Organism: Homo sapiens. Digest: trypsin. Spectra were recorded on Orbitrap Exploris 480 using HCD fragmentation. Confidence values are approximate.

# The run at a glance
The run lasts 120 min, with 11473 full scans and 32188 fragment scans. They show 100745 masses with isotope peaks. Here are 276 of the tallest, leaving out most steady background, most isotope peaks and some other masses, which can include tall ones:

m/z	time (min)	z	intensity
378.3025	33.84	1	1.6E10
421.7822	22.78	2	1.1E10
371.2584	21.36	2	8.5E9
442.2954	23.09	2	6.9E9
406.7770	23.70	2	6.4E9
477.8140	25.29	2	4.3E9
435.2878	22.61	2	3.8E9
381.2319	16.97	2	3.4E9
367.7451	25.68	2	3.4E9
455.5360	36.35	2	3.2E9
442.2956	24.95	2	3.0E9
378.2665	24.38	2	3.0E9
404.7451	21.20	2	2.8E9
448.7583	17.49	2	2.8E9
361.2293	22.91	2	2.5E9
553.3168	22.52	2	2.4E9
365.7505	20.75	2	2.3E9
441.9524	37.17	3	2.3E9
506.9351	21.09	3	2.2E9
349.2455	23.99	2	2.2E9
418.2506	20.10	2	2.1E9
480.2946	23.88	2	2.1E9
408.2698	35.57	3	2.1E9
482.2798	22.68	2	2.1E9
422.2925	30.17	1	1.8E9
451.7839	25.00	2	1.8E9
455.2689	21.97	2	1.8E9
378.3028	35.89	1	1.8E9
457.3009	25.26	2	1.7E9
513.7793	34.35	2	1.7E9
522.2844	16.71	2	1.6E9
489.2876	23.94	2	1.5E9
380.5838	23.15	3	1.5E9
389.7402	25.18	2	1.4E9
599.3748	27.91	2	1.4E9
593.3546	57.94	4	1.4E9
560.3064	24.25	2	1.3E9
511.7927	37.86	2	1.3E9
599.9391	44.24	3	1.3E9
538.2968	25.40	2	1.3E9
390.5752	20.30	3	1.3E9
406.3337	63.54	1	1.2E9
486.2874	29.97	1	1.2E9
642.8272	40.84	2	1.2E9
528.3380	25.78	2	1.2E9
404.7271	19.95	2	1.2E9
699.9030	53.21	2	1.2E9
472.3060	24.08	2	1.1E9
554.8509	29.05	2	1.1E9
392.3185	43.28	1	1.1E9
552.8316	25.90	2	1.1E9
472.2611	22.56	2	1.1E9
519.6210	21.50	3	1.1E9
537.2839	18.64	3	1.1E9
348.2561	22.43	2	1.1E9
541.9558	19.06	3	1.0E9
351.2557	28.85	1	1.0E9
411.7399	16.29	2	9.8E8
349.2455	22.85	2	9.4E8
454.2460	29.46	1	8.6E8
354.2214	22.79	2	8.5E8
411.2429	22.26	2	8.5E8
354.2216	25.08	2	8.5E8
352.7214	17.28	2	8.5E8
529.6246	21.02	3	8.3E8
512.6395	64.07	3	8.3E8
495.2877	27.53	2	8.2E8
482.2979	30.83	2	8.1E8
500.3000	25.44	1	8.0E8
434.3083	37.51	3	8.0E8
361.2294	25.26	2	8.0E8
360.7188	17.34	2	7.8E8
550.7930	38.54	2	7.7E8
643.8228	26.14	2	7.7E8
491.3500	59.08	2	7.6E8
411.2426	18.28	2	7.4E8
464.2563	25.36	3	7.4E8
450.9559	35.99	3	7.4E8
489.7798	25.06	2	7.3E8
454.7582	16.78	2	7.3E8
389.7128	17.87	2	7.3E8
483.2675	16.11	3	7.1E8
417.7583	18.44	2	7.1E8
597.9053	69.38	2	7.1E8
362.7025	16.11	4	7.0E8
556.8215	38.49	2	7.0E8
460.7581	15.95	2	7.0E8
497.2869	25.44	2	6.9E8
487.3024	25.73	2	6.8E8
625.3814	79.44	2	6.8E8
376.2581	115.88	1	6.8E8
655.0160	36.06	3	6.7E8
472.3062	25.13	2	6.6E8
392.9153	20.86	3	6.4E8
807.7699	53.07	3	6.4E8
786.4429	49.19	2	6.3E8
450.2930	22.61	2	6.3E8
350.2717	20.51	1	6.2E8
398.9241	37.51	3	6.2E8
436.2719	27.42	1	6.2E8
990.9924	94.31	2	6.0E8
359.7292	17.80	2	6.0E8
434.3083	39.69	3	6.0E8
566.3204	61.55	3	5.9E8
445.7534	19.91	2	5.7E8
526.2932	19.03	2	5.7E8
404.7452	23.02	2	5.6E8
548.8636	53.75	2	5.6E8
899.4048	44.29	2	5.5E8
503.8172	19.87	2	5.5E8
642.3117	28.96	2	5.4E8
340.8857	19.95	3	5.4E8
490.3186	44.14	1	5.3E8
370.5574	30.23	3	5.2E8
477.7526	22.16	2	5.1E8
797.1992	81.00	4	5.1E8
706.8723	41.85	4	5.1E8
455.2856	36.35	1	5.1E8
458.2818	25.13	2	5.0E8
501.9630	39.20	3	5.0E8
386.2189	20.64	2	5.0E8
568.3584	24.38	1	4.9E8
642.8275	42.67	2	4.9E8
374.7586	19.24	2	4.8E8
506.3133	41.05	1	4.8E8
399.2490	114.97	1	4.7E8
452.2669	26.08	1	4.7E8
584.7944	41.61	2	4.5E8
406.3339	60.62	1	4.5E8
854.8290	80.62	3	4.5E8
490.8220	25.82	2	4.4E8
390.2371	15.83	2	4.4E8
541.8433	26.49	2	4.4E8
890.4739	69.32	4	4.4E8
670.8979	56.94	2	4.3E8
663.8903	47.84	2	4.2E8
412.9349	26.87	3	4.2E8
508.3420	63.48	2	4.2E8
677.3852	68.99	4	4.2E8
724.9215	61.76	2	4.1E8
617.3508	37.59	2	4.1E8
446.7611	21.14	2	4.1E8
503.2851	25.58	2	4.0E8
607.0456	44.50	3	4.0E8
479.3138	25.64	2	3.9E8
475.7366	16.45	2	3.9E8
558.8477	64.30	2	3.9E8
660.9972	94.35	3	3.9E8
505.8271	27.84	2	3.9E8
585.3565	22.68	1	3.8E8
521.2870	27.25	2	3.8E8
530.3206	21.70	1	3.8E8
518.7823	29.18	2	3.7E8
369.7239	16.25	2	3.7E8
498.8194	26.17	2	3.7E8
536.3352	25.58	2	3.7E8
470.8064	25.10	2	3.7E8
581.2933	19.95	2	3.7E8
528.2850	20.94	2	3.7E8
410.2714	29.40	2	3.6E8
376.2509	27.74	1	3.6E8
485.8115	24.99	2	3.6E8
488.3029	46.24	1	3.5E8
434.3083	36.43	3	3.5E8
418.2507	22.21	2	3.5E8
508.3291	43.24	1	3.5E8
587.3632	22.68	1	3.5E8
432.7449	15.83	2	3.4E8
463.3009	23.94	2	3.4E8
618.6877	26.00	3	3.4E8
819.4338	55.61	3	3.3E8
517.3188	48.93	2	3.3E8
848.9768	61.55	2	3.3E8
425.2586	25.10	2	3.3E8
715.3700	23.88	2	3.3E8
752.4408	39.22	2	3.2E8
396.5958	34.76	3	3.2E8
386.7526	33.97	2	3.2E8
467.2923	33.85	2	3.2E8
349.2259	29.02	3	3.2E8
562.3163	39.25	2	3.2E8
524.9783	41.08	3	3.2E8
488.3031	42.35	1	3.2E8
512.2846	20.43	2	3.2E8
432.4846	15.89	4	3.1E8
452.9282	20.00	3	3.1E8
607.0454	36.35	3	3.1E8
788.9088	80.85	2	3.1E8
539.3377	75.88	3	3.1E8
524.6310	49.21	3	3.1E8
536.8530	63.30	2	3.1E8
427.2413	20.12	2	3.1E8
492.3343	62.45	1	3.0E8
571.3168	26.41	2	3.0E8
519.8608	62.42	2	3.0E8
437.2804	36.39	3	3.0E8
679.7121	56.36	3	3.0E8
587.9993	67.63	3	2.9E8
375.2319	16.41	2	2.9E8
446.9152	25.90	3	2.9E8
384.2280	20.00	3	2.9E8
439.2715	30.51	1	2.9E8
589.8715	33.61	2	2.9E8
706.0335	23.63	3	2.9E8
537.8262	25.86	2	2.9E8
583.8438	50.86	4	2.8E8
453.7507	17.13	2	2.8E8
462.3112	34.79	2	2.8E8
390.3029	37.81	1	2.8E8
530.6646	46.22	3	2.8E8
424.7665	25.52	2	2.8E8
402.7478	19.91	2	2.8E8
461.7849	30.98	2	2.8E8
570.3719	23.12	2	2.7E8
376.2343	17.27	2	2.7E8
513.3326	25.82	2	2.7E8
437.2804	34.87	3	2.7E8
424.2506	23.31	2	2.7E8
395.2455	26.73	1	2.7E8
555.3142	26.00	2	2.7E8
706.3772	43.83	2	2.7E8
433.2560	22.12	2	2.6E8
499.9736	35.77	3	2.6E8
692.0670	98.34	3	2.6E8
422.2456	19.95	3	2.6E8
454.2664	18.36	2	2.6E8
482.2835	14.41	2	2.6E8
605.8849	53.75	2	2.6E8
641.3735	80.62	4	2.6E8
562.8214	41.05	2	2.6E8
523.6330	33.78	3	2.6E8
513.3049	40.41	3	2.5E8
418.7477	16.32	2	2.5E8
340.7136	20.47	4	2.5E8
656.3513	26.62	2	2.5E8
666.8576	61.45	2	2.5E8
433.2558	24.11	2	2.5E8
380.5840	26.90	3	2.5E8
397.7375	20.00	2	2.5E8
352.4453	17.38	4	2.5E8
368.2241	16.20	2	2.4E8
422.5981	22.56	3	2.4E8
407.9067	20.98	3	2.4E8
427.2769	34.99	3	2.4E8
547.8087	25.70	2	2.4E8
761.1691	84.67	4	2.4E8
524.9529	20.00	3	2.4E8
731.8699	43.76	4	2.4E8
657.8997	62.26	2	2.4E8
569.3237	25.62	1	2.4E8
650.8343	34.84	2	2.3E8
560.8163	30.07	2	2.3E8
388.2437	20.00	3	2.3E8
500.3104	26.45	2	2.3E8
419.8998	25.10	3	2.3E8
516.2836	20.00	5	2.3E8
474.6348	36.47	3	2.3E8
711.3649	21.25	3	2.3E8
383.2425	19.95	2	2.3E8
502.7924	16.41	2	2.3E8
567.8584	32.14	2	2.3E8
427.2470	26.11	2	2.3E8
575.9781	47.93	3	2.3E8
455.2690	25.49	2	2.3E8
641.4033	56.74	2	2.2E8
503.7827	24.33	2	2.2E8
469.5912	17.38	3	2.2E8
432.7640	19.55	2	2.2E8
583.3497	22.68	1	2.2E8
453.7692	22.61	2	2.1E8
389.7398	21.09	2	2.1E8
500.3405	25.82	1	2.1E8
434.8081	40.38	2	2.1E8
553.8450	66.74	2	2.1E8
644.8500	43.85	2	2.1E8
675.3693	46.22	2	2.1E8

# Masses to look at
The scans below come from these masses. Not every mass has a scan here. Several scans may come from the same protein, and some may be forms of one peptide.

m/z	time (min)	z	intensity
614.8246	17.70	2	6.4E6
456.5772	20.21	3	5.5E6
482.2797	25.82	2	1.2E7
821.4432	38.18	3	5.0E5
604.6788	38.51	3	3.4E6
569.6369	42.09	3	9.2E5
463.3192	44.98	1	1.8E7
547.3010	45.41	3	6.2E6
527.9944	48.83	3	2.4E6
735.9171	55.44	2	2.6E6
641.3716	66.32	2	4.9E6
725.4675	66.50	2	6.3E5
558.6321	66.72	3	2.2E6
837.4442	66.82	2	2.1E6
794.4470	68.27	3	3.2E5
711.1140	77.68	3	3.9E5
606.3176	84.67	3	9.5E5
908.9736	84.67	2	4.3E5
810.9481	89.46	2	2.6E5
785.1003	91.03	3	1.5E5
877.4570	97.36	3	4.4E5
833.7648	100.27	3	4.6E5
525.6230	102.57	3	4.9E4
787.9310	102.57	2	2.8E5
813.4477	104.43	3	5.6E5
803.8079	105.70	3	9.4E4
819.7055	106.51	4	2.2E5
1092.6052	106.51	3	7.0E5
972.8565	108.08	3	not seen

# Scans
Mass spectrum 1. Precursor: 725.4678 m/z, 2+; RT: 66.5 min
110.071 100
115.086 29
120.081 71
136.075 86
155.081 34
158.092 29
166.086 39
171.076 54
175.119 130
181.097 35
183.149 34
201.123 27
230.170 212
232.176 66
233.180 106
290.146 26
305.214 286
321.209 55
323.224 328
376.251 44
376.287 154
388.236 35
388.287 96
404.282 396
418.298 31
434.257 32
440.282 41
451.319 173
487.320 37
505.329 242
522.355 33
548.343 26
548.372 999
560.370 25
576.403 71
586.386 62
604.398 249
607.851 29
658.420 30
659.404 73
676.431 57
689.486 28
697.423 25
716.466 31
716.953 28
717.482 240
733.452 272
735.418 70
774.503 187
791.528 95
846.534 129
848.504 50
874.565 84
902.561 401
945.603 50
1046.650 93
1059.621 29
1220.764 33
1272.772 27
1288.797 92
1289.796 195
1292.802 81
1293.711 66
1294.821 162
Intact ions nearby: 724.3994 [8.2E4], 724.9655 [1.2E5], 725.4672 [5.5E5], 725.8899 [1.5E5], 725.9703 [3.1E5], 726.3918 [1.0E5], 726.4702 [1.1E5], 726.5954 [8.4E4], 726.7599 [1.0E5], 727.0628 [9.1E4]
Marked peaks: 201.123: int. TV, 305.214: whole tag, 376.287: a(1), 404.282: b(1), 451.319: y(1), 487.320: b(2)-H2O, 505.329: b(2), 548.372: y(2), 576.403: a(3), 586.386: b(3)-H2O, 604.398: b(3), 658.420: y(3)-H2O, 659.404: y(3)-NH3, 676.431: y(3), 689.486: a(4), 716.466: prec-H2O^2, 716.953: prec-NH3^2, 717.482: b(4), 733.452: y(4), 774.503: b(5), 846.534: y(5), 874.565: a(6), 902.561: b(6), 945.603: y(6), 1046.650: y(7)
Peptide: [TMTpro]-VTVLGQPK[TMTpro] (almost certain, 99%)

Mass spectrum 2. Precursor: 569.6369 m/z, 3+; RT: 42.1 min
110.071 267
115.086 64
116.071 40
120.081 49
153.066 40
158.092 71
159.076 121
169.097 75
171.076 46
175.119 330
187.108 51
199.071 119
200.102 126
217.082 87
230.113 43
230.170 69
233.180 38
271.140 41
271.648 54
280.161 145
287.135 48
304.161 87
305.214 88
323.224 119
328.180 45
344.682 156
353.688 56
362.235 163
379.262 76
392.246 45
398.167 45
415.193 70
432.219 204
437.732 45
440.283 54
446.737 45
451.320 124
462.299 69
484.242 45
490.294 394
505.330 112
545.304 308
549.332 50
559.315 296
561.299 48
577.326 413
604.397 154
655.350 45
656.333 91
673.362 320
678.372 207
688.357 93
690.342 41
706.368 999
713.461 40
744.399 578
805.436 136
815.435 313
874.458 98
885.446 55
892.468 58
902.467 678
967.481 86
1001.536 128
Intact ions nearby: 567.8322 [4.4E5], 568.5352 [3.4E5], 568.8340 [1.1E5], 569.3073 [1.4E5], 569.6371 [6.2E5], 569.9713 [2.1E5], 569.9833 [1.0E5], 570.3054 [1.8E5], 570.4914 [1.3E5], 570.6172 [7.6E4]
Marked peaks: 158.092: y(1)-NH3, 159.076: int. SA, 169.097: int. VS-H2O, 175.119: y(1), 187.108: int. VS, 199.071: int. SE-H2O, 200.102: int. AQ, 217.082: int. SE, 230.113: int. SAA, 271.140: int. AAQ, 287.135: y(2)-NH3, 304.161: y(2), 305.214: whole tag, 328.180: y(5)-H2O^2, 362.235: b(1), 415.193: y(3)-NH3, 432.219: y(3), 462.299: a(2), 490.294: b(2), 545.304: y(4), 549.332: a(3), 559.315: b(3)-H2O, 577.326: b(3), 655.350: y(5)-H2O, 656.333: y(5)-NH3, 673.362: y(5), 678.372: a(4), 688.357: b(4)-H2O, 706.368: b(4), 744.399: y(6), 805.436: b(5), 815.435: y(7), 874.458: b(6)-H2O, 885.446: y(8)-NH3, 892.468: b(6), 902.467: y(8), 1001.536: y(9)
Peptide: [TMTpro]-GQSEVSAAQLQER (almost certain, 99%)

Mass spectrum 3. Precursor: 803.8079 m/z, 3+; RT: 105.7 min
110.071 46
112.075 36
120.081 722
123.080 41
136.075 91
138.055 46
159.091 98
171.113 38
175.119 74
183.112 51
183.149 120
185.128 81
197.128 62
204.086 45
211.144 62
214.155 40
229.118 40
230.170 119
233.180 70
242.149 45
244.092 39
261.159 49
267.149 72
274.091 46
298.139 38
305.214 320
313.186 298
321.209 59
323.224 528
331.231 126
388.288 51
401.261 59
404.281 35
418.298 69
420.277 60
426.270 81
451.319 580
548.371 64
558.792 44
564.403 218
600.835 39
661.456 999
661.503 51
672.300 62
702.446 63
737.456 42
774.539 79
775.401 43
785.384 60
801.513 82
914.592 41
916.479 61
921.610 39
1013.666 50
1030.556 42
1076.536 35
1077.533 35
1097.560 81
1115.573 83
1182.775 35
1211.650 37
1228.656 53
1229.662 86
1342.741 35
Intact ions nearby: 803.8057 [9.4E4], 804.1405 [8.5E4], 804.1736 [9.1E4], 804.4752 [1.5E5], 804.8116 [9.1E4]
Marked peaks: 120.081: F immonium, 183.149: int. LP-CO, 185.128: b(2), 211.144: int. LP, 214.155: int. QL-CO, 242.149: int. QL, 261.159: int. IF, 305.214: whole tag, 313.186: b(3), 331.231: y(3)^2, 426.270: b(4), 451.319: y(1), 564.403: y(2), 661.456: y(3), 737.456: b(7), 774.539: y(4), 921.610: y(5), 1097.560: b(11)-H2O, 1115.573: b(11), 1228.656: b(12)
Peptide: IAQLPLTGSM[Oxidation]SIIFFLPLK[TMTpro] (highly likely, 90%) or IAQLP[Oxidation]LTGSMSIIFFLPLK[TMTpro] (less likely, 5%)
The peaks do not settle the modification site.

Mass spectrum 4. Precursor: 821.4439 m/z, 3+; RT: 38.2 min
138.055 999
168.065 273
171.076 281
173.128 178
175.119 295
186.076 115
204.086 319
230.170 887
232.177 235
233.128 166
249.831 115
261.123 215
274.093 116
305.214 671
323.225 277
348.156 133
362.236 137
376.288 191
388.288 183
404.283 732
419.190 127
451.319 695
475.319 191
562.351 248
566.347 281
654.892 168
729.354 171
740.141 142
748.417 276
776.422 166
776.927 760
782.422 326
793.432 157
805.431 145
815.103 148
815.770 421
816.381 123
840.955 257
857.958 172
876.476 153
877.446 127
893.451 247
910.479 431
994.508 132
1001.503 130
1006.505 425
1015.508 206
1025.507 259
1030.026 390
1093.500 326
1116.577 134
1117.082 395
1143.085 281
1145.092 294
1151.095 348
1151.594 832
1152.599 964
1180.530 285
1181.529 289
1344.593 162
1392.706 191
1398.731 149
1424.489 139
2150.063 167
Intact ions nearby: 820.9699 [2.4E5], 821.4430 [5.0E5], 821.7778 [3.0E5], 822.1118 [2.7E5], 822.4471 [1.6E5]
Marked peaks: 305.214: whole tag, 376.288: a(1), 404.283: b(1), 451.319: y(1), 475.319: b(2), 562.351: b(3), 566.347: y(2), 654.892: b(7)^2, 748.417: b(5), 776.927: b(9)^2, 782.422: y(4), 805.431: int. QK[TMTpro]ED, 815.770: prec-NH3^3, 840.955: b(10)^2, 857.958: y(9)^2, 876.476: b(6), 893.451: y(5)-NH3, 910.479: y(5), 994.508: y(12)^2, 1006.505: b(13)^2, 1025.507: y(6), 1030.026: y(13)^2
Peptide: [TMTpro]-VASGEQK[TMTpro]EDQSEDK[TMTpro] (almost certain, 99%)

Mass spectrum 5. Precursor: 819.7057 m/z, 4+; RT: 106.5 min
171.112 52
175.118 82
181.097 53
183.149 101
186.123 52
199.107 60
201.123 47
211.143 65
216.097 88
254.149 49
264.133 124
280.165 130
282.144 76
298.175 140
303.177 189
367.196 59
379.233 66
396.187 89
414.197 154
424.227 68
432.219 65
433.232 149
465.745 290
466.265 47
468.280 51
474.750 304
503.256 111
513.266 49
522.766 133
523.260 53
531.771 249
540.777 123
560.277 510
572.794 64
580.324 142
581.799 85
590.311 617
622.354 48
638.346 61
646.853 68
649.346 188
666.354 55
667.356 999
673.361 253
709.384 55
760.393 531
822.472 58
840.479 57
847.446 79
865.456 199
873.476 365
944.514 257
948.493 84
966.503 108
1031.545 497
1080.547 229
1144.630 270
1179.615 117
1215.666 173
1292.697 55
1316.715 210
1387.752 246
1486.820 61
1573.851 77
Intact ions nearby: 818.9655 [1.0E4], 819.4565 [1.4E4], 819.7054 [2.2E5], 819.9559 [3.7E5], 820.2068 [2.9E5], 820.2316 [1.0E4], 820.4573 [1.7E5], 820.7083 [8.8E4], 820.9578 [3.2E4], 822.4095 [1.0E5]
Marked peaks: 171.112: int. VA, 175.118: y(1), 181.097: int. PT-H2O, 183.149: int. PL-CO, 199.107: int. PT, 201.123: int. LS, 211.143: int. PL, 216.097: int. TN, 280.165: int. LSP-H2O, 298.175: int. LSP, 303.177: y(2), 414.197: int. PTTN, 432.219: y(3), 468.280: int. PLSVA, 503.256: y(4), 513.266: int. PTTNV, 560.277: y(5), 580.324: b(3), 649.346: b(4)-H2O, 667.356: b(4), 673.361: y(6), 760.393: y(7), 847.446: b(6)-H2O, 865.456: b(6), 873.476: y(8), 944.514: y(9), 948.493: b(7)-H2O, 966.503: b(7), 1031.545: y(10), 1080.547: b(8), 1144.630: y(11), 1179.615: b(9), 1215.666: y(12), 1292.697: b(10), 1316.715: y(13), 1387.752: y(14), 1486.820: y(15), 1573.851: y(16)
Peptide: [TMTpro]-SSTSPTTNVLLSPLSVATALSALSLGAEQR (almost certain, 99%)

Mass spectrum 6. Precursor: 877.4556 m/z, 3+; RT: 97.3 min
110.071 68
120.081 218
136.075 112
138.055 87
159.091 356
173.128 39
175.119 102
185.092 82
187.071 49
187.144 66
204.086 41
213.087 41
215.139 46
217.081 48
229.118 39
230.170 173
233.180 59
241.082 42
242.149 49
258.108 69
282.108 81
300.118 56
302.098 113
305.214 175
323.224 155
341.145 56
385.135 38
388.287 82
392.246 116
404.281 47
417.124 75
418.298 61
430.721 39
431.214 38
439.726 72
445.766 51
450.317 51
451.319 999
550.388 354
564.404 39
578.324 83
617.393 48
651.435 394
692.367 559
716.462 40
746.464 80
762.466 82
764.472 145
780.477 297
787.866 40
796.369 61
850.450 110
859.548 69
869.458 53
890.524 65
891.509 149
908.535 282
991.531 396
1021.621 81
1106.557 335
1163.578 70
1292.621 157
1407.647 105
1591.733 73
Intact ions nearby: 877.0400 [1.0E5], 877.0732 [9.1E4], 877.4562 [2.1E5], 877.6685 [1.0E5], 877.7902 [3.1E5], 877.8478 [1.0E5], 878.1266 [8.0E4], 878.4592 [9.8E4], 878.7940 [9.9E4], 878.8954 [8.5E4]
Marked peaks: 159.091: W immonium, 187.071: int. GE, 187.144: int. TI-CO, 215.139: int. TI, 217.081: int. DT, 229.118: int. LN[Deamidated], 242.149: int. IQ, 258.108: int. QE, 302.098: int. N[Deamidated]GE, 305.214: whole tag, 392.246: b(1), 417.124: int. N[Deamidated]GED, 431.214: int. DTTI, 445.766: y(5)-H2O^2, 451.319: y(1), 550.388: y(2), 578.324: b(2), 651.435: y(3), 692.367: b(3), 762.466: y(4)-H2O, 780.477: y(4), 890.524: y(5)-H2O, 891.509: y(5)-NH3, 908.535: y(5), 991.531: b(5), 1021.621: y(6), 1106.557: b(6), 1163.578: b(7), 1292.621: b(8), 1407.647: b(9), 1591.733: b(11)-H2O
Peptide: [TMTpro]-SWNWLN[Deamidated]GEDTTIQETVK[TMTpro] (almost certain, 99%)

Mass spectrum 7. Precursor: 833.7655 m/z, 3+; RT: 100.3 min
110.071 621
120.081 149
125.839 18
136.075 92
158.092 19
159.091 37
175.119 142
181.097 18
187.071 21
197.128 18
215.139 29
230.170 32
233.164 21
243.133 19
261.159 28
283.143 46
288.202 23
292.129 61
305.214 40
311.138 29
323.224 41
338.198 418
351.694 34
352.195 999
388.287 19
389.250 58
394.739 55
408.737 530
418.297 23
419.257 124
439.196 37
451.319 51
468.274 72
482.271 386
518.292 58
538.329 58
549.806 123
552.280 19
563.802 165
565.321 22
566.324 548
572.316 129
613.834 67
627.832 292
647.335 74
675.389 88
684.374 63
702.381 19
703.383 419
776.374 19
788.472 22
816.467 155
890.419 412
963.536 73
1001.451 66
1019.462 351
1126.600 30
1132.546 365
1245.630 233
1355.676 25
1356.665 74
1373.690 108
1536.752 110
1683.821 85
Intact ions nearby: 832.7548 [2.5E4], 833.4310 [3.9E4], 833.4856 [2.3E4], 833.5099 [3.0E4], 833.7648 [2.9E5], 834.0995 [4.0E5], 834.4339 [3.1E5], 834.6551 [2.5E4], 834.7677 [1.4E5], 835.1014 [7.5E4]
Marked peaks: 110.071: H immonium, 120.081: F immonium, 136.075: Y immonium, 158.092: y(1)-NH3, 175.119: y(1), 187.071: int. EG, 197.128: int. TL-H2O, 215.139: int. TL, 233.164: int. IF-CO, 243.133: int. LE, 261.159: int. IF, 283.143: int. FY-CO, 288.202: y(2), 292.129: int. YQ, 305.214: whole tag, 311.138: int. FY, 352.195: b(3)^2, 389.250: y(3), 408.737: b(4)^2, 419.257: b(1), 439.196: int. FYQ, 482.271: b(5)^2, 518.292: y(4), 538.329: a(2), 552.280: int. IFYQ, 563.802: b(6)^2, 566.324: b(2), 627.832: b(7)^2, 647.335: y(5), 675.389: a(3), 684.374: b(8)^2, 703.383: b(3), 776.374: y(6), 788.472: a(4), 816.467: b(4), 890.419: y(8), 963.536: b(5), 1001.451: y(9)-H2O, 1019.462: y(9), 1126.600: b(6), 1132.546: y(10), 1245.630: y(11), 1355.676: y(12)-H2O, 1356.665: y(12)-NH3, 1373.690: y(12), 1536.752: y(13), 1683.821: y(14)
Peptide: [TMTpro]-NFHIFYQLLEGGEEETLR (almost certain, 99%)

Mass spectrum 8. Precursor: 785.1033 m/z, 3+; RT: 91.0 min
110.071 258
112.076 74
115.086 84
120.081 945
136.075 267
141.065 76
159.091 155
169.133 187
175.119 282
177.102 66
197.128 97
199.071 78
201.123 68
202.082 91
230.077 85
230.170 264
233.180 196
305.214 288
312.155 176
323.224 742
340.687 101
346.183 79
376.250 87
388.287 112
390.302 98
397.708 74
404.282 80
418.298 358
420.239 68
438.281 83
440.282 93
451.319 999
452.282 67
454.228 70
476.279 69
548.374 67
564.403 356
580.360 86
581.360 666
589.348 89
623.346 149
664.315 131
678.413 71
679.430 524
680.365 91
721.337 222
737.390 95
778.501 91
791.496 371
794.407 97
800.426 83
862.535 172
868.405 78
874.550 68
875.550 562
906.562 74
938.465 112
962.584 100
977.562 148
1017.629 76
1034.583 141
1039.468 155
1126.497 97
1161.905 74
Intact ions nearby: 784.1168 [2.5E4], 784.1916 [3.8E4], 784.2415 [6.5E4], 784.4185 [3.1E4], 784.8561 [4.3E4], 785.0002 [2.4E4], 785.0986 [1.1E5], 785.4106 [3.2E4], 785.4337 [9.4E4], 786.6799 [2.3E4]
Marked peaks: 136.075: Y immonium, 169.133: int. PV-CO, 197.128: int. PV, 305.214: whole tag, 312.155: int. PVD, 390.302: a(1), 418.298: b(1), 438.281: y(5)^2, 451.319: y(1), 454.228: int. PIAN[Deamidated]G, 564.403: y(2), 581.360: b(2), 678.413: b(3), 679.430: y(3), 778.501: y(4), 791.496: b(4), 862.535: b(5), 875.550: y(5), 962.584: y(6), 977.562: b(6), 1034.583: b(7)
Peptide: [TMTpro]-LYPIAN[Deamidated]GNNQSPVDIK[TMTpro] picked at isotope +1 (about even, 55%) or [TMTpro]-LYPIAN[Deamidated]GNN[Deamidated]QSPVDIK[TMTpro] (less likely, 15%) or [TMTpro]-LYPIAN[Deamidated]GN[Deamidated]NQSPVDIK[TMTpro] (less likely, 10%) or [TMTpro]-LYPIAN[Deamidated]GNNQ[Deamidated]SPVDIK[TMTpro] (less likely, 5%)

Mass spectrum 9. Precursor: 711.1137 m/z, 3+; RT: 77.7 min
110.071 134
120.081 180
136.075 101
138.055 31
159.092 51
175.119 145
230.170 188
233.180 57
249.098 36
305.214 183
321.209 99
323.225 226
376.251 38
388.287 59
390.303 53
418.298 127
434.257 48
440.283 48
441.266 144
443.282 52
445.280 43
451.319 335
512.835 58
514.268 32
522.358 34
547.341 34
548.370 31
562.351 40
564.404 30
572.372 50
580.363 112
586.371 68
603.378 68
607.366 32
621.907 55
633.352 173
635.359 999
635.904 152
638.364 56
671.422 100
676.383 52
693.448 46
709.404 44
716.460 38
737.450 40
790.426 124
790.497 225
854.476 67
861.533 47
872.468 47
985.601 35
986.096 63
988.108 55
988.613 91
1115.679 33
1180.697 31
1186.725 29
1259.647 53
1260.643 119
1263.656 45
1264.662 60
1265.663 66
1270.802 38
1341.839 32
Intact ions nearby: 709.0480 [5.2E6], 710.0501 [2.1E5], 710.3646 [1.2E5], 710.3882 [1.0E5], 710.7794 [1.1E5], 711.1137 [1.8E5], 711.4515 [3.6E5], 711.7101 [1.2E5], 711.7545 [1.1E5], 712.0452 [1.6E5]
Marked peaks: 120.081: F immonium, 305.214: whole tag, 390.303: a(1), 418.298: b(1), 451.319: y(1), 512.835: b(4)^2, 562.351: y(2)-H2O, 580.363: y(2), 586.371: b(5)^2, 635.904: b(6)^2, 671.422: b(7)^2, 693.448: y(3), 790.497: y(4), 861.533: y(5), 1270.802: b(6), 1341.839: b(7)
Peptide: [TMTpro]-IK[TMTpro]SSFVAPLEK[TMTpro] (almost certain, 99%)

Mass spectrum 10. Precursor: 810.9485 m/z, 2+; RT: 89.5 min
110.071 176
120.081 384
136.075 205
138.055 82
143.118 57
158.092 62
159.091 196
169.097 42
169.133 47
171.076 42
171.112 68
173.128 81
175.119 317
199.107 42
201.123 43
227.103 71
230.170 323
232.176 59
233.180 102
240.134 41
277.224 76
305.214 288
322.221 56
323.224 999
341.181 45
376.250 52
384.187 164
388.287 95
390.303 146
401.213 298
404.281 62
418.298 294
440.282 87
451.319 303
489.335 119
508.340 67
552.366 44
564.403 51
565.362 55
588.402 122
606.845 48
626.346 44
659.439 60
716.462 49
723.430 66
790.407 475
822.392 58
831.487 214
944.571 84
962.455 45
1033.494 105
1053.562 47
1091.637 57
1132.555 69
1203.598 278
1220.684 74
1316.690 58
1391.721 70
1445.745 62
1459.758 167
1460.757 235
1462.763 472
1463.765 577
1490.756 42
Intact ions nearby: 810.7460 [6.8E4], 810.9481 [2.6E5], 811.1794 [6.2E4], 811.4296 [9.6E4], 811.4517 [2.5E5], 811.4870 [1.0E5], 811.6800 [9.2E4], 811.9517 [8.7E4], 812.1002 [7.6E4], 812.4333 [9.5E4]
Marked peaks: 120.081: F immonium, 158.092: y(1)-NH3, 175.119: y(1), 305.214: whole tag, 384.187: y(3)-NH3, 390.303: a(1), 401.213: y(3), 418.298: b(1), 489.335: b(2), 588.402: b(3), 659.439: b(4), 716.462: b(5), 790.407: y(6), 831.487: b(6), 944.571: b(7), 962.455: y(8), 1033.494: y(9), 1091.637: b(8), 1132.555: y(10), 1203.598: y(11), 1220.684: b(9)
Peptide: [TMTpro]-IAVAGDLFQ[Deamidated]PER (almost certain, 99%)

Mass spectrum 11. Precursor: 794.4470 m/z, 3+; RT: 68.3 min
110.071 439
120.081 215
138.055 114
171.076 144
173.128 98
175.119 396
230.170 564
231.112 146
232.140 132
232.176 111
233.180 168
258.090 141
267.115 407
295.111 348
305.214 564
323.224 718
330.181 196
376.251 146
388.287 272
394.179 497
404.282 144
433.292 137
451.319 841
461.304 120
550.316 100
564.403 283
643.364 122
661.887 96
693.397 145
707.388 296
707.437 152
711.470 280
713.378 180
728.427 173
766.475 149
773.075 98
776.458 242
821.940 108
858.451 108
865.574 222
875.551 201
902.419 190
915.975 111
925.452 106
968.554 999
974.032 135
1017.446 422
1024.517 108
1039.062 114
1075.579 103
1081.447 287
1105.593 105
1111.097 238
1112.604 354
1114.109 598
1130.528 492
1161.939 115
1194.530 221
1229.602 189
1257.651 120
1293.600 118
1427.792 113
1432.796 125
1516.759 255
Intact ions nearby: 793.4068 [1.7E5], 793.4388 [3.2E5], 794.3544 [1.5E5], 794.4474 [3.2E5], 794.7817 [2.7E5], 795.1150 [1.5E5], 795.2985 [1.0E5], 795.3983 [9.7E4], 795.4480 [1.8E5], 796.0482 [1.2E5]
Marked peaks: 120.081: F immonium, 305.214: whole tag, 376.251: b(1), 433.292: b(3)^2, 451.319: y(1), 564.403: y(2), 643.364: b(6)^2, 707.388: b(7)^2, 711.470: y(3), 865.574: b(3), 968.554: y(5), 1516.759: y(9)
Peptide: [TMTpro]-AGK[TMTpro]PYC[Carbamidomethyl]QPC[Carbamidomethyl]FLK[TMTpro] (almost certain, 99%)

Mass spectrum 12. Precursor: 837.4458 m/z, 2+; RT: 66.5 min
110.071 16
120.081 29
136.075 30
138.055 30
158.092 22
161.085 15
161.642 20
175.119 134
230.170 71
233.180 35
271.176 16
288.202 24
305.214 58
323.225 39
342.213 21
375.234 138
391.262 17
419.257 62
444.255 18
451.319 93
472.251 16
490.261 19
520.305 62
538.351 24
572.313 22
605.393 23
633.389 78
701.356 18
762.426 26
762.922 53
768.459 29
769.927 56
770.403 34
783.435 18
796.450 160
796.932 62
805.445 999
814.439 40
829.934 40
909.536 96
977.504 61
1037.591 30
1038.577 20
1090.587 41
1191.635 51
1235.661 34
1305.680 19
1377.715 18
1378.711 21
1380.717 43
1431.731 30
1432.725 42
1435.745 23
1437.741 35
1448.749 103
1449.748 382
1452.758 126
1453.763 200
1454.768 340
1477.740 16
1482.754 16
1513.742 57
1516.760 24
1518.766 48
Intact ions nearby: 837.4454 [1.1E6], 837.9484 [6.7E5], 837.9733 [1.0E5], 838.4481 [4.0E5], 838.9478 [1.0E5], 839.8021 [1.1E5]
Marked peaks: 136.075: Y immonium, 158.092: y(1)-NH3, 175.119: y(1), 271.176: y(2)-NH3, 288.202: y(2), 305.214: whole tag, 375.234: y(3), 391.262: a(1), 419.257: b(1), 472.251: y(4)-H2O, 490.261: y(4), 520.305: b(2), 605.393: a(3), 633.389: b(3), 701.356: y(6)-CH4SO, 768.459: a(4), 796.450: b(4), 805.445: prec-CH4SO^2, 814.439: y(7)-CH4SO, 909.536: b(5), 977.504: y(8)-CH4SO, 1037.591: b(6), 1090.587: y(9)-CH4SO, 1191.635: y(10)-CH4SO, 1235.661: b(8)-CH4SO, 1482.754: b(10)-NH3
Peptide: [TMTpro]-NTLYLQM[Oxidation]N[Deamidated]SLR (highly likely, 95%)

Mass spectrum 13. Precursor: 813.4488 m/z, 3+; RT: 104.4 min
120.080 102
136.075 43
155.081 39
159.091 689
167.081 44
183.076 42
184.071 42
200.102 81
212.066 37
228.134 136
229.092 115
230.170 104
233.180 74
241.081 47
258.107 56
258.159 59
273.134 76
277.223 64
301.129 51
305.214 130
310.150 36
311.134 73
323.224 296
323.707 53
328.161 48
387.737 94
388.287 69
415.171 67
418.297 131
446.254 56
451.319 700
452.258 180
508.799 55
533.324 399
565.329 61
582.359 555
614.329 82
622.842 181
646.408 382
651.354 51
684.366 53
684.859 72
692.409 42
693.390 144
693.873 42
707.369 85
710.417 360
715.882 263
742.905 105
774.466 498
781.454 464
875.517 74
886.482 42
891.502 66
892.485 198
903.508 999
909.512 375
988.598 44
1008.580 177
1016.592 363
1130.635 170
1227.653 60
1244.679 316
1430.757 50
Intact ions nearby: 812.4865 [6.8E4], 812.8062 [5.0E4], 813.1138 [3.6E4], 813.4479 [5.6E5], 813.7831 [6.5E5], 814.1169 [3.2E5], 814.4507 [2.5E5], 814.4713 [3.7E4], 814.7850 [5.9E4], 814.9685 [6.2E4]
Marked peaks: 159.091: W immonium, 200.102: int. QA, 228.134: int. IN, 229.092: int. NN, 258.107: int. QE, 273.134: int. NW-CO, 301.129: int. NW, 305.214: whole tag, 328.161: int. QAQ, 415.171: int. NNW, 418.297: b(1), 451.319: y(1), 533.324: b(2), 565.329: y(2)-NH3, 582.359: y(2), 646.408: b(3), 692.409: y(3)-H2O, 693.390: y(3)-NH3, 710.417: y(3), 774.466: b(4), 781.454: y(4), 875.517: a(5), 886.482: b(5)-NH3, 892.485: y(5)-NH3, 903.508: b(5), 909.512: y(5), 988.598: a(6), 1008.580: y(6), 1016.592: b(6), 1130.635: b(7), 1227.653: b(8)-NH3, 1244.679: b(8), 1430.757: b(9)
Peptide: [TMTpro]-LDLQEINNWVQAQMK[TMTpro] (almost certain, 99%)

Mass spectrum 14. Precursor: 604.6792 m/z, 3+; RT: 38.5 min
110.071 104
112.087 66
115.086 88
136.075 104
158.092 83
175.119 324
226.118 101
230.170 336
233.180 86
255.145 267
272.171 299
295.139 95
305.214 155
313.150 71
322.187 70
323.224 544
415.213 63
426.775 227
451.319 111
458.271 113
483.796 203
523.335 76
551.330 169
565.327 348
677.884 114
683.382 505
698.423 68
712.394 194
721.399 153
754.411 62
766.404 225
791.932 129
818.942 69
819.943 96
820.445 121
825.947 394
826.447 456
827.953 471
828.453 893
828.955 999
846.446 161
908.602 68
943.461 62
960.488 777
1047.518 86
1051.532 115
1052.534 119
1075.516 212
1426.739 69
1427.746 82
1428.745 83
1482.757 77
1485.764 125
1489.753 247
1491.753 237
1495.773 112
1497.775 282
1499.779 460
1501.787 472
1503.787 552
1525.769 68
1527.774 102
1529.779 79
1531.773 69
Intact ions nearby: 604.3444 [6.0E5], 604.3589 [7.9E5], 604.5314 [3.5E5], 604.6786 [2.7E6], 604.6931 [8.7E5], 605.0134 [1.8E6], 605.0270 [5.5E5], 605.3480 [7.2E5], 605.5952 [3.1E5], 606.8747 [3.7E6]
Marked peaks: 112.087: R-NH3 immonium, 136.075: Y immonium, 158.092: y(1)-NH3, 175.119: y(1), 255.145: y(2)-NH3, 272.171: y(2), 295.139: int. PQS-H2O, 305.214: whole tag, 313.150: int. PQS, 415.213: y(7)-NH3^2, 426.775: b(2)^2, 458.271: y(4), 483.796: b(3)^2, 565.327: b(4)^2, 677.884: b(6)^2, 683.382: y(6), 712.394: b(7)-H2O^2, 721.399: b(7)^2, 846.446: y(7), 943.461: y(8)-NH3, 960.488: y(8), 1075.516: y(9)
Peptide: [TMTpro]-K[TMTpro]DNYPQSVPR (almost certain, 99%)

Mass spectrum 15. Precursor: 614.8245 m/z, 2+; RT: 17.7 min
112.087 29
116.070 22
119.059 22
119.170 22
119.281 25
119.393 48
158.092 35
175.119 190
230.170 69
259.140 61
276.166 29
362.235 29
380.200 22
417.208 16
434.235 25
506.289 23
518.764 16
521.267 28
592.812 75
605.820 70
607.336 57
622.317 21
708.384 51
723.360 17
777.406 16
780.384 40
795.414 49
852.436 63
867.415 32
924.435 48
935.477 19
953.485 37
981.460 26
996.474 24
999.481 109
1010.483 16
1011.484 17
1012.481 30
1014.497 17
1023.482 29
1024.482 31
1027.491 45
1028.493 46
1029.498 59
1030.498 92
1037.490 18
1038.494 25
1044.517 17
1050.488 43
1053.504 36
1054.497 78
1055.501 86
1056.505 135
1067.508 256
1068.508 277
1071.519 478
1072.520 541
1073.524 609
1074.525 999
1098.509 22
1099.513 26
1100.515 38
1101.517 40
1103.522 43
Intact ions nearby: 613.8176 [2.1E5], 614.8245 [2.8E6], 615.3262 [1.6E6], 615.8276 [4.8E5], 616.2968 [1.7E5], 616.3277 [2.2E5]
Marked peaks: 112.087: R-NH3 immonium, 158.092: y(1)-NH3, 175.119: y(1), 259.140: y(2)-NH3, 276.166: y(2), 362.235: b(1), 417.208: y(4)-NH3, 434.235: y(4), 506.289: b(3), 521.267: y(5), 605.820: prec-H2O^2, 607.336: b(4), 622.317: y(6), 708.384: b(5), 723.360: y(7), 777.406: b(6)-H2O, 780.384: y(8), 795.414: b(6), 852.436: b(7), 867.415: y(9), 935.477: b(8)-H2O, 953.485: b(8)
Peptide: [TMTpro]-GSGTTSGTTR (almost certain, 99%)

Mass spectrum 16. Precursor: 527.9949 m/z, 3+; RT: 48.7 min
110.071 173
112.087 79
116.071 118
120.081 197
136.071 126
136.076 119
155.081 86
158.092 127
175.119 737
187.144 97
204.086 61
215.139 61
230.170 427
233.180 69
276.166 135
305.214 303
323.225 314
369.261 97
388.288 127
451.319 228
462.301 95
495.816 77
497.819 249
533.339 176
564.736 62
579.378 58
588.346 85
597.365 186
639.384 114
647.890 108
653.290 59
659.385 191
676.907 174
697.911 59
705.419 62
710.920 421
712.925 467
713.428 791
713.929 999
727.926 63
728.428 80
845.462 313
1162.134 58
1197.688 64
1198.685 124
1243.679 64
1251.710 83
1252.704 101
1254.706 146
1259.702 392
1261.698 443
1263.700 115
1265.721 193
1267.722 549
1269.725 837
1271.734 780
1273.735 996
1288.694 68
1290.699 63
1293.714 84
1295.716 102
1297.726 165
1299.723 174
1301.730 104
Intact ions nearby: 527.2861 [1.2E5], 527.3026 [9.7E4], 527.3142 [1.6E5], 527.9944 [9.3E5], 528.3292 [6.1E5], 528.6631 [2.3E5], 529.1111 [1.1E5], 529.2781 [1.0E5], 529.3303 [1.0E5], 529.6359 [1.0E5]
Marked peaks: 112.087: R-NH3 immonium, 158.092: y(1)-NH3, 175.119: y(1), 305.214: whole tag, 369.261: b(1)^2, 462.301: b(2)^2, 497.819: b(3)^2, 533.339: b(4)^2, 588.346: y(5), 597.365: b(5)^2, 639.384: b(6)-NH3^2, 647.890: b(6)^2, 659.385: y(6), 845.462: y(7)
Peptide: [TMTpro]-K[TMTpro]WAAQTIR (almost certain, 99%)

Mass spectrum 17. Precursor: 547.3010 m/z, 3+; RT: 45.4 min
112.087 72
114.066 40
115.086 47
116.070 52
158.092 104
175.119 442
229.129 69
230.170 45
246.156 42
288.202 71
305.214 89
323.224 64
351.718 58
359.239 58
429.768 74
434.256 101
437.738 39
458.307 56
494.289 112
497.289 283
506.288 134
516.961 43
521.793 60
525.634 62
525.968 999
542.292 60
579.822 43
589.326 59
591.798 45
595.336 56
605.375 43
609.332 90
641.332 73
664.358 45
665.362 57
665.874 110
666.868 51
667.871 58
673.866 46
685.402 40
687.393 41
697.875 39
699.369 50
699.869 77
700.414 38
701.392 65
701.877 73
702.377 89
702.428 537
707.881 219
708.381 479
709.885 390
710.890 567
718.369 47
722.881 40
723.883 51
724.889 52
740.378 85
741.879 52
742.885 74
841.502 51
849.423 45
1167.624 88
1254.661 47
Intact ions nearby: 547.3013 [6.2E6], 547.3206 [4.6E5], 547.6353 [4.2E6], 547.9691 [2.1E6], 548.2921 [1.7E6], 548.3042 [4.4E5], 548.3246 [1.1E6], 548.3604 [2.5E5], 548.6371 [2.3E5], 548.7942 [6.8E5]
Marked peaks: 112.087: R-NH3 immonium, 158.092: y(1)-NH3, 175.119: y(1), 229.129: y(2)-NH3, 246.156: y(2), 305.214: whole tag, 351.718: y(6)^2, 359.239: y(3), 429.768: y(7)^2, 458.307: y(4), 494.289: y(8)^2, 506.288: b(3), 525.968: prec-CH4SO^3, 589.326: b(4)-CH4SO, 591.798: b(8)^2, 605.375: y(5), 641.332: b(9)^2, 685.402: y(6)-NH3, 697.875: b(10)^2, 702.428: y(6), 718.369: b(5)-CH4SO, 841.502: y(7)-NH3
Peptide: [TMTpro]-SGGM[Oxidation]ERPFVLAR (almost certain, 99%)

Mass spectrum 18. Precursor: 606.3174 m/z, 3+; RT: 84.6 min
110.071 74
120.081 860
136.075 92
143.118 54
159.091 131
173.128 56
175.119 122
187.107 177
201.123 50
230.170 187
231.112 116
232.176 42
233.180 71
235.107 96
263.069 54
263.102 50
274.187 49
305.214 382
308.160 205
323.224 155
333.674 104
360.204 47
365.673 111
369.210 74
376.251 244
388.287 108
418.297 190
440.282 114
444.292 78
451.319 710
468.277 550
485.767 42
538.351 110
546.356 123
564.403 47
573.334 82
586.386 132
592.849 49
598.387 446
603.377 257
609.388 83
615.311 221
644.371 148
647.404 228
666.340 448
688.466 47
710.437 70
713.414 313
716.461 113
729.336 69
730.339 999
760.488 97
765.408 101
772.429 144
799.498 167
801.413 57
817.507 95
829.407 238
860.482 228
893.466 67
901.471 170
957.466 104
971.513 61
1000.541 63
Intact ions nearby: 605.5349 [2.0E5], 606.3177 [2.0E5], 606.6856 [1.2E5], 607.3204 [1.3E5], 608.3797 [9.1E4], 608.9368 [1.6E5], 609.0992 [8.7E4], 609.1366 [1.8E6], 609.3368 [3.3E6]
Marked peaks: 120.081: F immonium, 136.075: Y immonium, 235.107: int. FD-CO, 263.069: int. M[Oxidation]D, 263.102: int. FD, 305.214: whole tag, 440.282: a(1), 451.319: y(1), 468.277: b(1), 485.767: y(5)-H2O^2, 598.387: y(2), 615.311: b(2), 666.340: b(3)-CH4SO, 713.414: y(3), 730.339: b(3), 765.408: b(4)-CH4SO, 801.413: a(4), 829.407: b(4), 860.482: y(4), 893.466: b(5)-CH4SO, 957.466: b(5), 971.513: y(5)-NH3
Peptide: [TMTpro]-YM[Oxidation]DVQFDFK[TMTpro] (almost certain, 99%)

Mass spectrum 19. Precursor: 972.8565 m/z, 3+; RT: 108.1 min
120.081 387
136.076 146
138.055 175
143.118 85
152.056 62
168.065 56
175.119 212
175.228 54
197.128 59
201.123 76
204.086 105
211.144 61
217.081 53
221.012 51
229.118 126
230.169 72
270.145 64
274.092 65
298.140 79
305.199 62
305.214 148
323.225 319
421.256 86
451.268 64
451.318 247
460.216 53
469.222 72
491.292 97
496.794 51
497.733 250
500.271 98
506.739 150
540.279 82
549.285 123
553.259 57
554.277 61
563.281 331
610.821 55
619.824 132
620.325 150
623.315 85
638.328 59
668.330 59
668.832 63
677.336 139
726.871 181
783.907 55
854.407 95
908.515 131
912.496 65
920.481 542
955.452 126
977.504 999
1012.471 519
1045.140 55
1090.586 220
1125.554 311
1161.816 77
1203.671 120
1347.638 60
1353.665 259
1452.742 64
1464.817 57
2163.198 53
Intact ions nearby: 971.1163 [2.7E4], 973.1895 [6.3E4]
Marked peaks: 120.081: F immonium, 175.119: y(1), 201.123: int. SI, 217.081: int. SE, 229.118: int. ID, 305.214: whole tag, 421.256: y(3), 491.292: b(1), 623.315: y(5), 638.328: b(2), 854.407: b(4), 920.481: y(8), 955.452: b(5), 977.504: y(9), 1012.471: b(6), 1090.586: y(10), 1125.554: b(7), 1203.671: y(11), 1353.665: b(9), 1452.742: b(10)
Peptide: [TMTpro]-WM[Oxidation]SETGIIDVFLLLGPSISDVFR picked at isotope +1 (almost certain, 98%)

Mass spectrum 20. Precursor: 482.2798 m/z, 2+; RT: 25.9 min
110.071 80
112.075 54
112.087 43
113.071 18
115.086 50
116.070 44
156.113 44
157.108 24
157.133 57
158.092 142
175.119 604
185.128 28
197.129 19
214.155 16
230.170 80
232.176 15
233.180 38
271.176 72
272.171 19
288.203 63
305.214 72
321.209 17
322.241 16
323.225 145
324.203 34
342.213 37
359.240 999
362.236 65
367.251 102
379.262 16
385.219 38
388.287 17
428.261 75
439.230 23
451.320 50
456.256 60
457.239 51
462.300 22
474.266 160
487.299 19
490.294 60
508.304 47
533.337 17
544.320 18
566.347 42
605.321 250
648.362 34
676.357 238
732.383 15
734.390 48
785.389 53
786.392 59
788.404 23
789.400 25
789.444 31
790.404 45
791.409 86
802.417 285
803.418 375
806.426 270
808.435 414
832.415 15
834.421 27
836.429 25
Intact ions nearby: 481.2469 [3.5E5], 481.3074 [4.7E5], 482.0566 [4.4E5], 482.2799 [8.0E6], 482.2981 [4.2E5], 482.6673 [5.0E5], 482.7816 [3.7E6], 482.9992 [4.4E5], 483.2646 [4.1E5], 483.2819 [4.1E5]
Marked peaks: 112.087: R-NH3 immonium, 157.108: y(1)-H2O, 157.133: int. AL-CO, 158.092: y(1)-NH3, 175.119: y(1), 185.128: int. AL, 271.176: y(2)-NH3, 288.203: y(2), 305.214: whole tag, 342.213: y(3)-NH3, 359.240: y(3), 362.236: b(1), 487.299: y(5), 605.321: b(4), 648.362: a(5), 676.357: b(5), 789.444: b(6)
Peptide: [TMTpro]-GDGAALR (highly likely, 90%)

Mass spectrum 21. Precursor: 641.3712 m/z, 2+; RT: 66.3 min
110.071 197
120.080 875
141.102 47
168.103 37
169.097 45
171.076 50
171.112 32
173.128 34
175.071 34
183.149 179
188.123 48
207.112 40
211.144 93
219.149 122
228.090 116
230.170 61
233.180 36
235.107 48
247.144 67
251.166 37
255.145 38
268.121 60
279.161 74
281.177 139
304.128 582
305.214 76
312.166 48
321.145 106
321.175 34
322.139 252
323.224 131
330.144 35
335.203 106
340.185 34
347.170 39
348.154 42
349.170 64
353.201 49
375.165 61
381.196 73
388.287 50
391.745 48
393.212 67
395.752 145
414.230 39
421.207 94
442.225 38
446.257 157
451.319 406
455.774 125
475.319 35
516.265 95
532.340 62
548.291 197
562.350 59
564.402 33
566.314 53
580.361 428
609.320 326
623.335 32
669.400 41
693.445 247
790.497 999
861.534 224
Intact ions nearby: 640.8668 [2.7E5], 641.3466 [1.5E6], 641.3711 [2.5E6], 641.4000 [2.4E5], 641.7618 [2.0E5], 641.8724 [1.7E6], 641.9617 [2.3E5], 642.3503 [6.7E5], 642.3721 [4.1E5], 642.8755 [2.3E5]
Against scan 9, this peptide measures about 849.59 Da lighter. The peaks in common include scan 9's y(1), y(2), y(3), y(4) and y(5). Shifted by that mass: that scan's b(6) to 421.207 (b(4) here).
Marked peaks: 120.080: F immonium, 141.102: int. AP-CO, 169.097: int. AP, 171.112: int. VA, 175.071: b(2), 183.149: int. PL-CO, 207.112: int. SF-CO, 211.144: int. PL, 219.149: int. FV-CO, 235.107: int. SF, 247.144: int. FV, 304.128: b(3)-H2O, 305.214: whole tag, 322.139: b(3), 340.185: int. PLE, 393.212: a(4), 395.752: y(4)^2, 421.207: b(4), 451.319: y(1), 562.350: y(2)-H2O, 580.361: y(2), 693.445: y(3), 790.497: y(4), 861.534: y(5)
Peptide: SSFVAPLEK[TMTpro] (almost certain, 99%)

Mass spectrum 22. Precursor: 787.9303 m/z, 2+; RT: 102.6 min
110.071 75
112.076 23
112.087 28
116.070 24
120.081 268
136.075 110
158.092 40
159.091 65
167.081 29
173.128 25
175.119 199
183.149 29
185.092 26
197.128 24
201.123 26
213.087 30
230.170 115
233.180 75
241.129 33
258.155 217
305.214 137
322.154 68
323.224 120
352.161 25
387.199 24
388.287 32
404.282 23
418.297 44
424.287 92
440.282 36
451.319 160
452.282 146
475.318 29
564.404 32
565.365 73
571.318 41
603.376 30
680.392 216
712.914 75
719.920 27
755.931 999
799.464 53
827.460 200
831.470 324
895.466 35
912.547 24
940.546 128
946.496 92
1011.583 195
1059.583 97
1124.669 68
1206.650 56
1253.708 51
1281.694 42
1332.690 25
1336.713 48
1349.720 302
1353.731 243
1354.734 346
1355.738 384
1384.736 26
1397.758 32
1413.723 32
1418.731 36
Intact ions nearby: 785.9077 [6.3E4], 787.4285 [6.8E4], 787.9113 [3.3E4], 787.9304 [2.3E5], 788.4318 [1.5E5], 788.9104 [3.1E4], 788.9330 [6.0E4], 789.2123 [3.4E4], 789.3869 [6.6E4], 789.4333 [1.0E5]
Marked peaks: 112.087: R-NH3 immonium, 120.081: F immonium, 158.092: y(1)-NH3, 175.119: y(1), 258.155: y(2)-CH4SO, 305.214: whole tag, 322.154: y(2), 387.199: y(3)-CH4SO, 424.287: a(1), 452.282: b(1), 565.365: b(2), 571.318: y(5)-CH4SO, 680.392: b(3), 755.931: prec-CH4SO^2, 799.464: a(4), 827.460: b(4), 831.470: y(7)-CH4SO, 895.466: y(7), 912.547: a(5), 940.546: b(5), 946.496: y(8)-CH4SO, 1011.583: b(6), 1059.583: y(9)-CH4SO, 1124.669: b(7), 1253.708: b(8)
Peptide: [TMTpro]-FIDFLAIEM[Oxidation]R (almost certain, 99%)

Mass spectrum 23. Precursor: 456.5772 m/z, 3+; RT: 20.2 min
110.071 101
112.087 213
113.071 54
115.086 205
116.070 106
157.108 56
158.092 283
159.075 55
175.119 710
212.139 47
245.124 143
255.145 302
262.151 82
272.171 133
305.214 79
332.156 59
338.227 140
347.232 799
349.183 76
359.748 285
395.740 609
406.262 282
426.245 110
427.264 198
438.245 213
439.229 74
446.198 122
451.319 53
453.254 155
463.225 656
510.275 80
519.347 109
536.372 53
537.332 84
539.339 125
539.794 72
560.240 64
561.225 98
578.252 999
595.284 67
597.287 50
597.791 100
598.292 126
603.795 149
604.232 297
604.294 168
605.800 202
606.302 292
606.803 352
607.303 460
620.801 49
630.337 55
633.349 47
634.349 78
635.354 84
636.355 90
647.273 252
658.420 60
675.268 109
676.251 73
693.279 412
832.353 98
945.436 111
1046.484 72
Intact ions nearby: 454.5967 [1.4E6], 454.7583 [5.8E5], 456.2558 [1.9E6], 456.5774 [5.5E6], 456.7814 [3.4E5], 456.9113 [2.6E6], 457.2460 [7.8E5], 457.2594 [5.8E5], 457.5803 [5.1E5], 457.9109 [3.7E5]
Marked peaks: 112.087: R-NH3 immonium, 157.108: y(1)-H2O, 158.092: y(1)-NH3, 175.119: y(1), 245.124: y(2)-NH3, 262.151: y(2), 305.214: whole tag, 332.156: y(3)-NH3, 338.227: b(3)^2, 349.183: y(3), 395.740: b(4)^2, 406.262: b(1), 446.198: y(4)-NH3, 453.254: b(5)^2, 463.225: y(4), 510.275: b(6)^2, 519.347: b(2), 560.240: y(5)-H2O, 561.225: y(5)-NH3, 578.252: y(5), 658.420: b(3)-NH3, 675.268: y(6)-H2O, 676.251: y(6)-NH3, 693.279: y(6), 832.353: y(7)-NH3, 945.436: y(8)-NH3
Peptide: [TMTpro]-TIRN[Deamidated]DNSSR (about even, 50%) or [TMTpro]-TLRN[Deamidated]DNSSR (about even, 50%)
The sequence fits with Ile and with Leu.

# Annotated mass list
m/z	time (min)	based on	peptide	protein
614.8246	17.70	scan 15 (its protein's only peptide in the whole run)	[TMTpro]-GSGTTSGTTR	CD55 (rests on one peptide)
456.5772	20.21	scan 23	[TMTpro]-TIRN[Deamidated]DNSSR (I or L uncertain)	MYO1C (or a close relative)
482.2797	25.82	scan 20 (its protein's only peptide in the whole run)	[TMTpro]-GDGAALR	TSR2 (rests on one peptide)
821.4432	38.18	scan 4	[TMTpro]-VASGEQK[TMTpro]EDQSEDK[TMTpro]	TGFB1I1
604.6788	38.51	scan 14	[TMTpro]-K[TMTpro]DNYPQSVPR	MYO1C
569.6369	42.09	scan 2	[TMTpro]-GQSEVSAAQLQER	GAS6
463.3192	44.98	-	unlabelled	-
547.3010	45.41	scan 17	[TMTpro]-SGGM[Oxidation]ERPFVLAR	GANAB
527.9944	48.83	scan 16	[TMTpro]-K[TMTpro]WAAQTIR	MYO1C
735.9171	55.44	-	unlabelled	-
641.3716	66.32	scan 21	SSFVAPLEK[TMTpro]	SERPINF1
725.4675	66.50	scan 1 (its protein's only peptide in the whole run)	[TMTpro]-VTVLGQPK[TMTpro]	Immunoglobulin lambda-1 light chain (P0DOX8) (or a close relative) (rests on one peptide)
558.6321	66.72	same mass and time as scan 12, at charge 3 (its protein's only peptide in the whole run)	[TMTpro]-NTLYLQM[Oxidation]N[Deamidated]SLR	IGHV3-30-3 (or a close relative) (rests on one peptide)
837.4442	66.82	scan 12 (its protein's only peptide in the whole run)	[TMTpro]-NTLYLQM[Oxidation]N[Deamidated]SLR	IGHV3-30-3 (or a close relative) (rests on one peptide)
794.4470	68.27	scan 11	[TMTpro]-AGK[TMTpro]PYC[Carbamidomethyl]QPC[Carbamidomethyl]FLK[TMTpro]	TGFB1I1
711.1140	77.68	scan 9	[TMTpro]-IK[TMTpro]SSFVAPLEK[TMTpro]	SERPINF1
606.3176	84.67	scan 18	[TMTpro]-YM[Oxidation]DVQFDFK[TMTpro]	MYO1C
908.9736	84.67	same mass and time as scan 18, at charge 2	[TMTpro]-YM[Oxidation]DVQFDFK[TMTpro]	MYO1C
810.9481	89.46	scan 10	[TMTpro]-IAVAGDLFQ[Deamidated]PER	GAS6
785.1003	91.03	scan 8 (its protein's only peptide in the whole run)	[TMTpro]-LYPIAN[Deamidated]GNNQSPVDIK[TMTpro] picked at isotope +1 (modification uncertain)	CA1 (rests on one peptide)
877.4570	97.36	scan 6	[TMTpro]-SWNWLN[Deamidated]GEDTTIQETVK[TMTpro]	GAS6
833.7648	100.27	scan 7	[TMTpro]-NFHIFYQLLEGGEEETLR	MYO1C
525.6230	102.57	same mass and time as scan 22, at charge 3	[TMTpro]-FIDFLAIEM[Oxidation]R	LAMA2
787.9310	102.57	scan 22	[TMTpro]-FIDFLAIEM[Oxidation]R	LAMA2
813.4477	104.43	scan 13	[TMTpro]-LDLQEINNWVQAQMK[TMTpro]	SERPINF1
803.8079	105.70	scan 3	IAQLPLTGSM[Oxidation]SIIFFLPLK[TMTpro] (site uncertain)	SERPINF1
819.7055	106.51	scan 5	[TMTpro]-SSTSPTTNVLLSPLSVATALSALSLGAEQR	SERPINF1
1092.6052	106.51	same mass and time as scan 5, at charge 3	[TMTpro]-SSTSPTTNVLLSPLSVATALSALSLGAEQR	SERPINF1
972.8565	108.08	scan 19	[TMTpro]-WM[Oxidation]SETGIIDVFLLLGPSISDVFR picked at isotope +1	GANAB

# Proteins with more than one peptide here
- Scans 2, 6 and 10: 3 peptides of Growth arrest-specific protein 6 (GAS6, Q14393). These scans cover residues 403-414, 447-463 and 595-607 of its 678 residues.
- Scans 3, 5, 9, 13 and 21: 5 peptides of Pigment epithelium-derived factor (SERPINF1, P36955). These scans cover residues 70-99, 150-160, 175-189 and 263-281 of its 418 residues.
- Scans 4 and 11: 2 peptides of Transforming growth factor beta-1-induced transcript 1 protein (TGFB1I1, O43294). These scans cover residues 120-133 and 447-458 of its 461 residues.
- Scans 7, 14, 16, 18 and 23: 5 peptides of Unconventional myosin-Ic (MYO1C, O00159). These scans cover residues 189-197, 201-209, 236-253, 781-788 and 885-894 of its 1063 residues. 1 of the peptides could also come from a close relative.
- Scans 17 and 19: 2 peptides of Neutral alpha-glucosidase AB (GANAB, Q14697). These scans cover residues 355-377 and 591-602 of its 944 residues.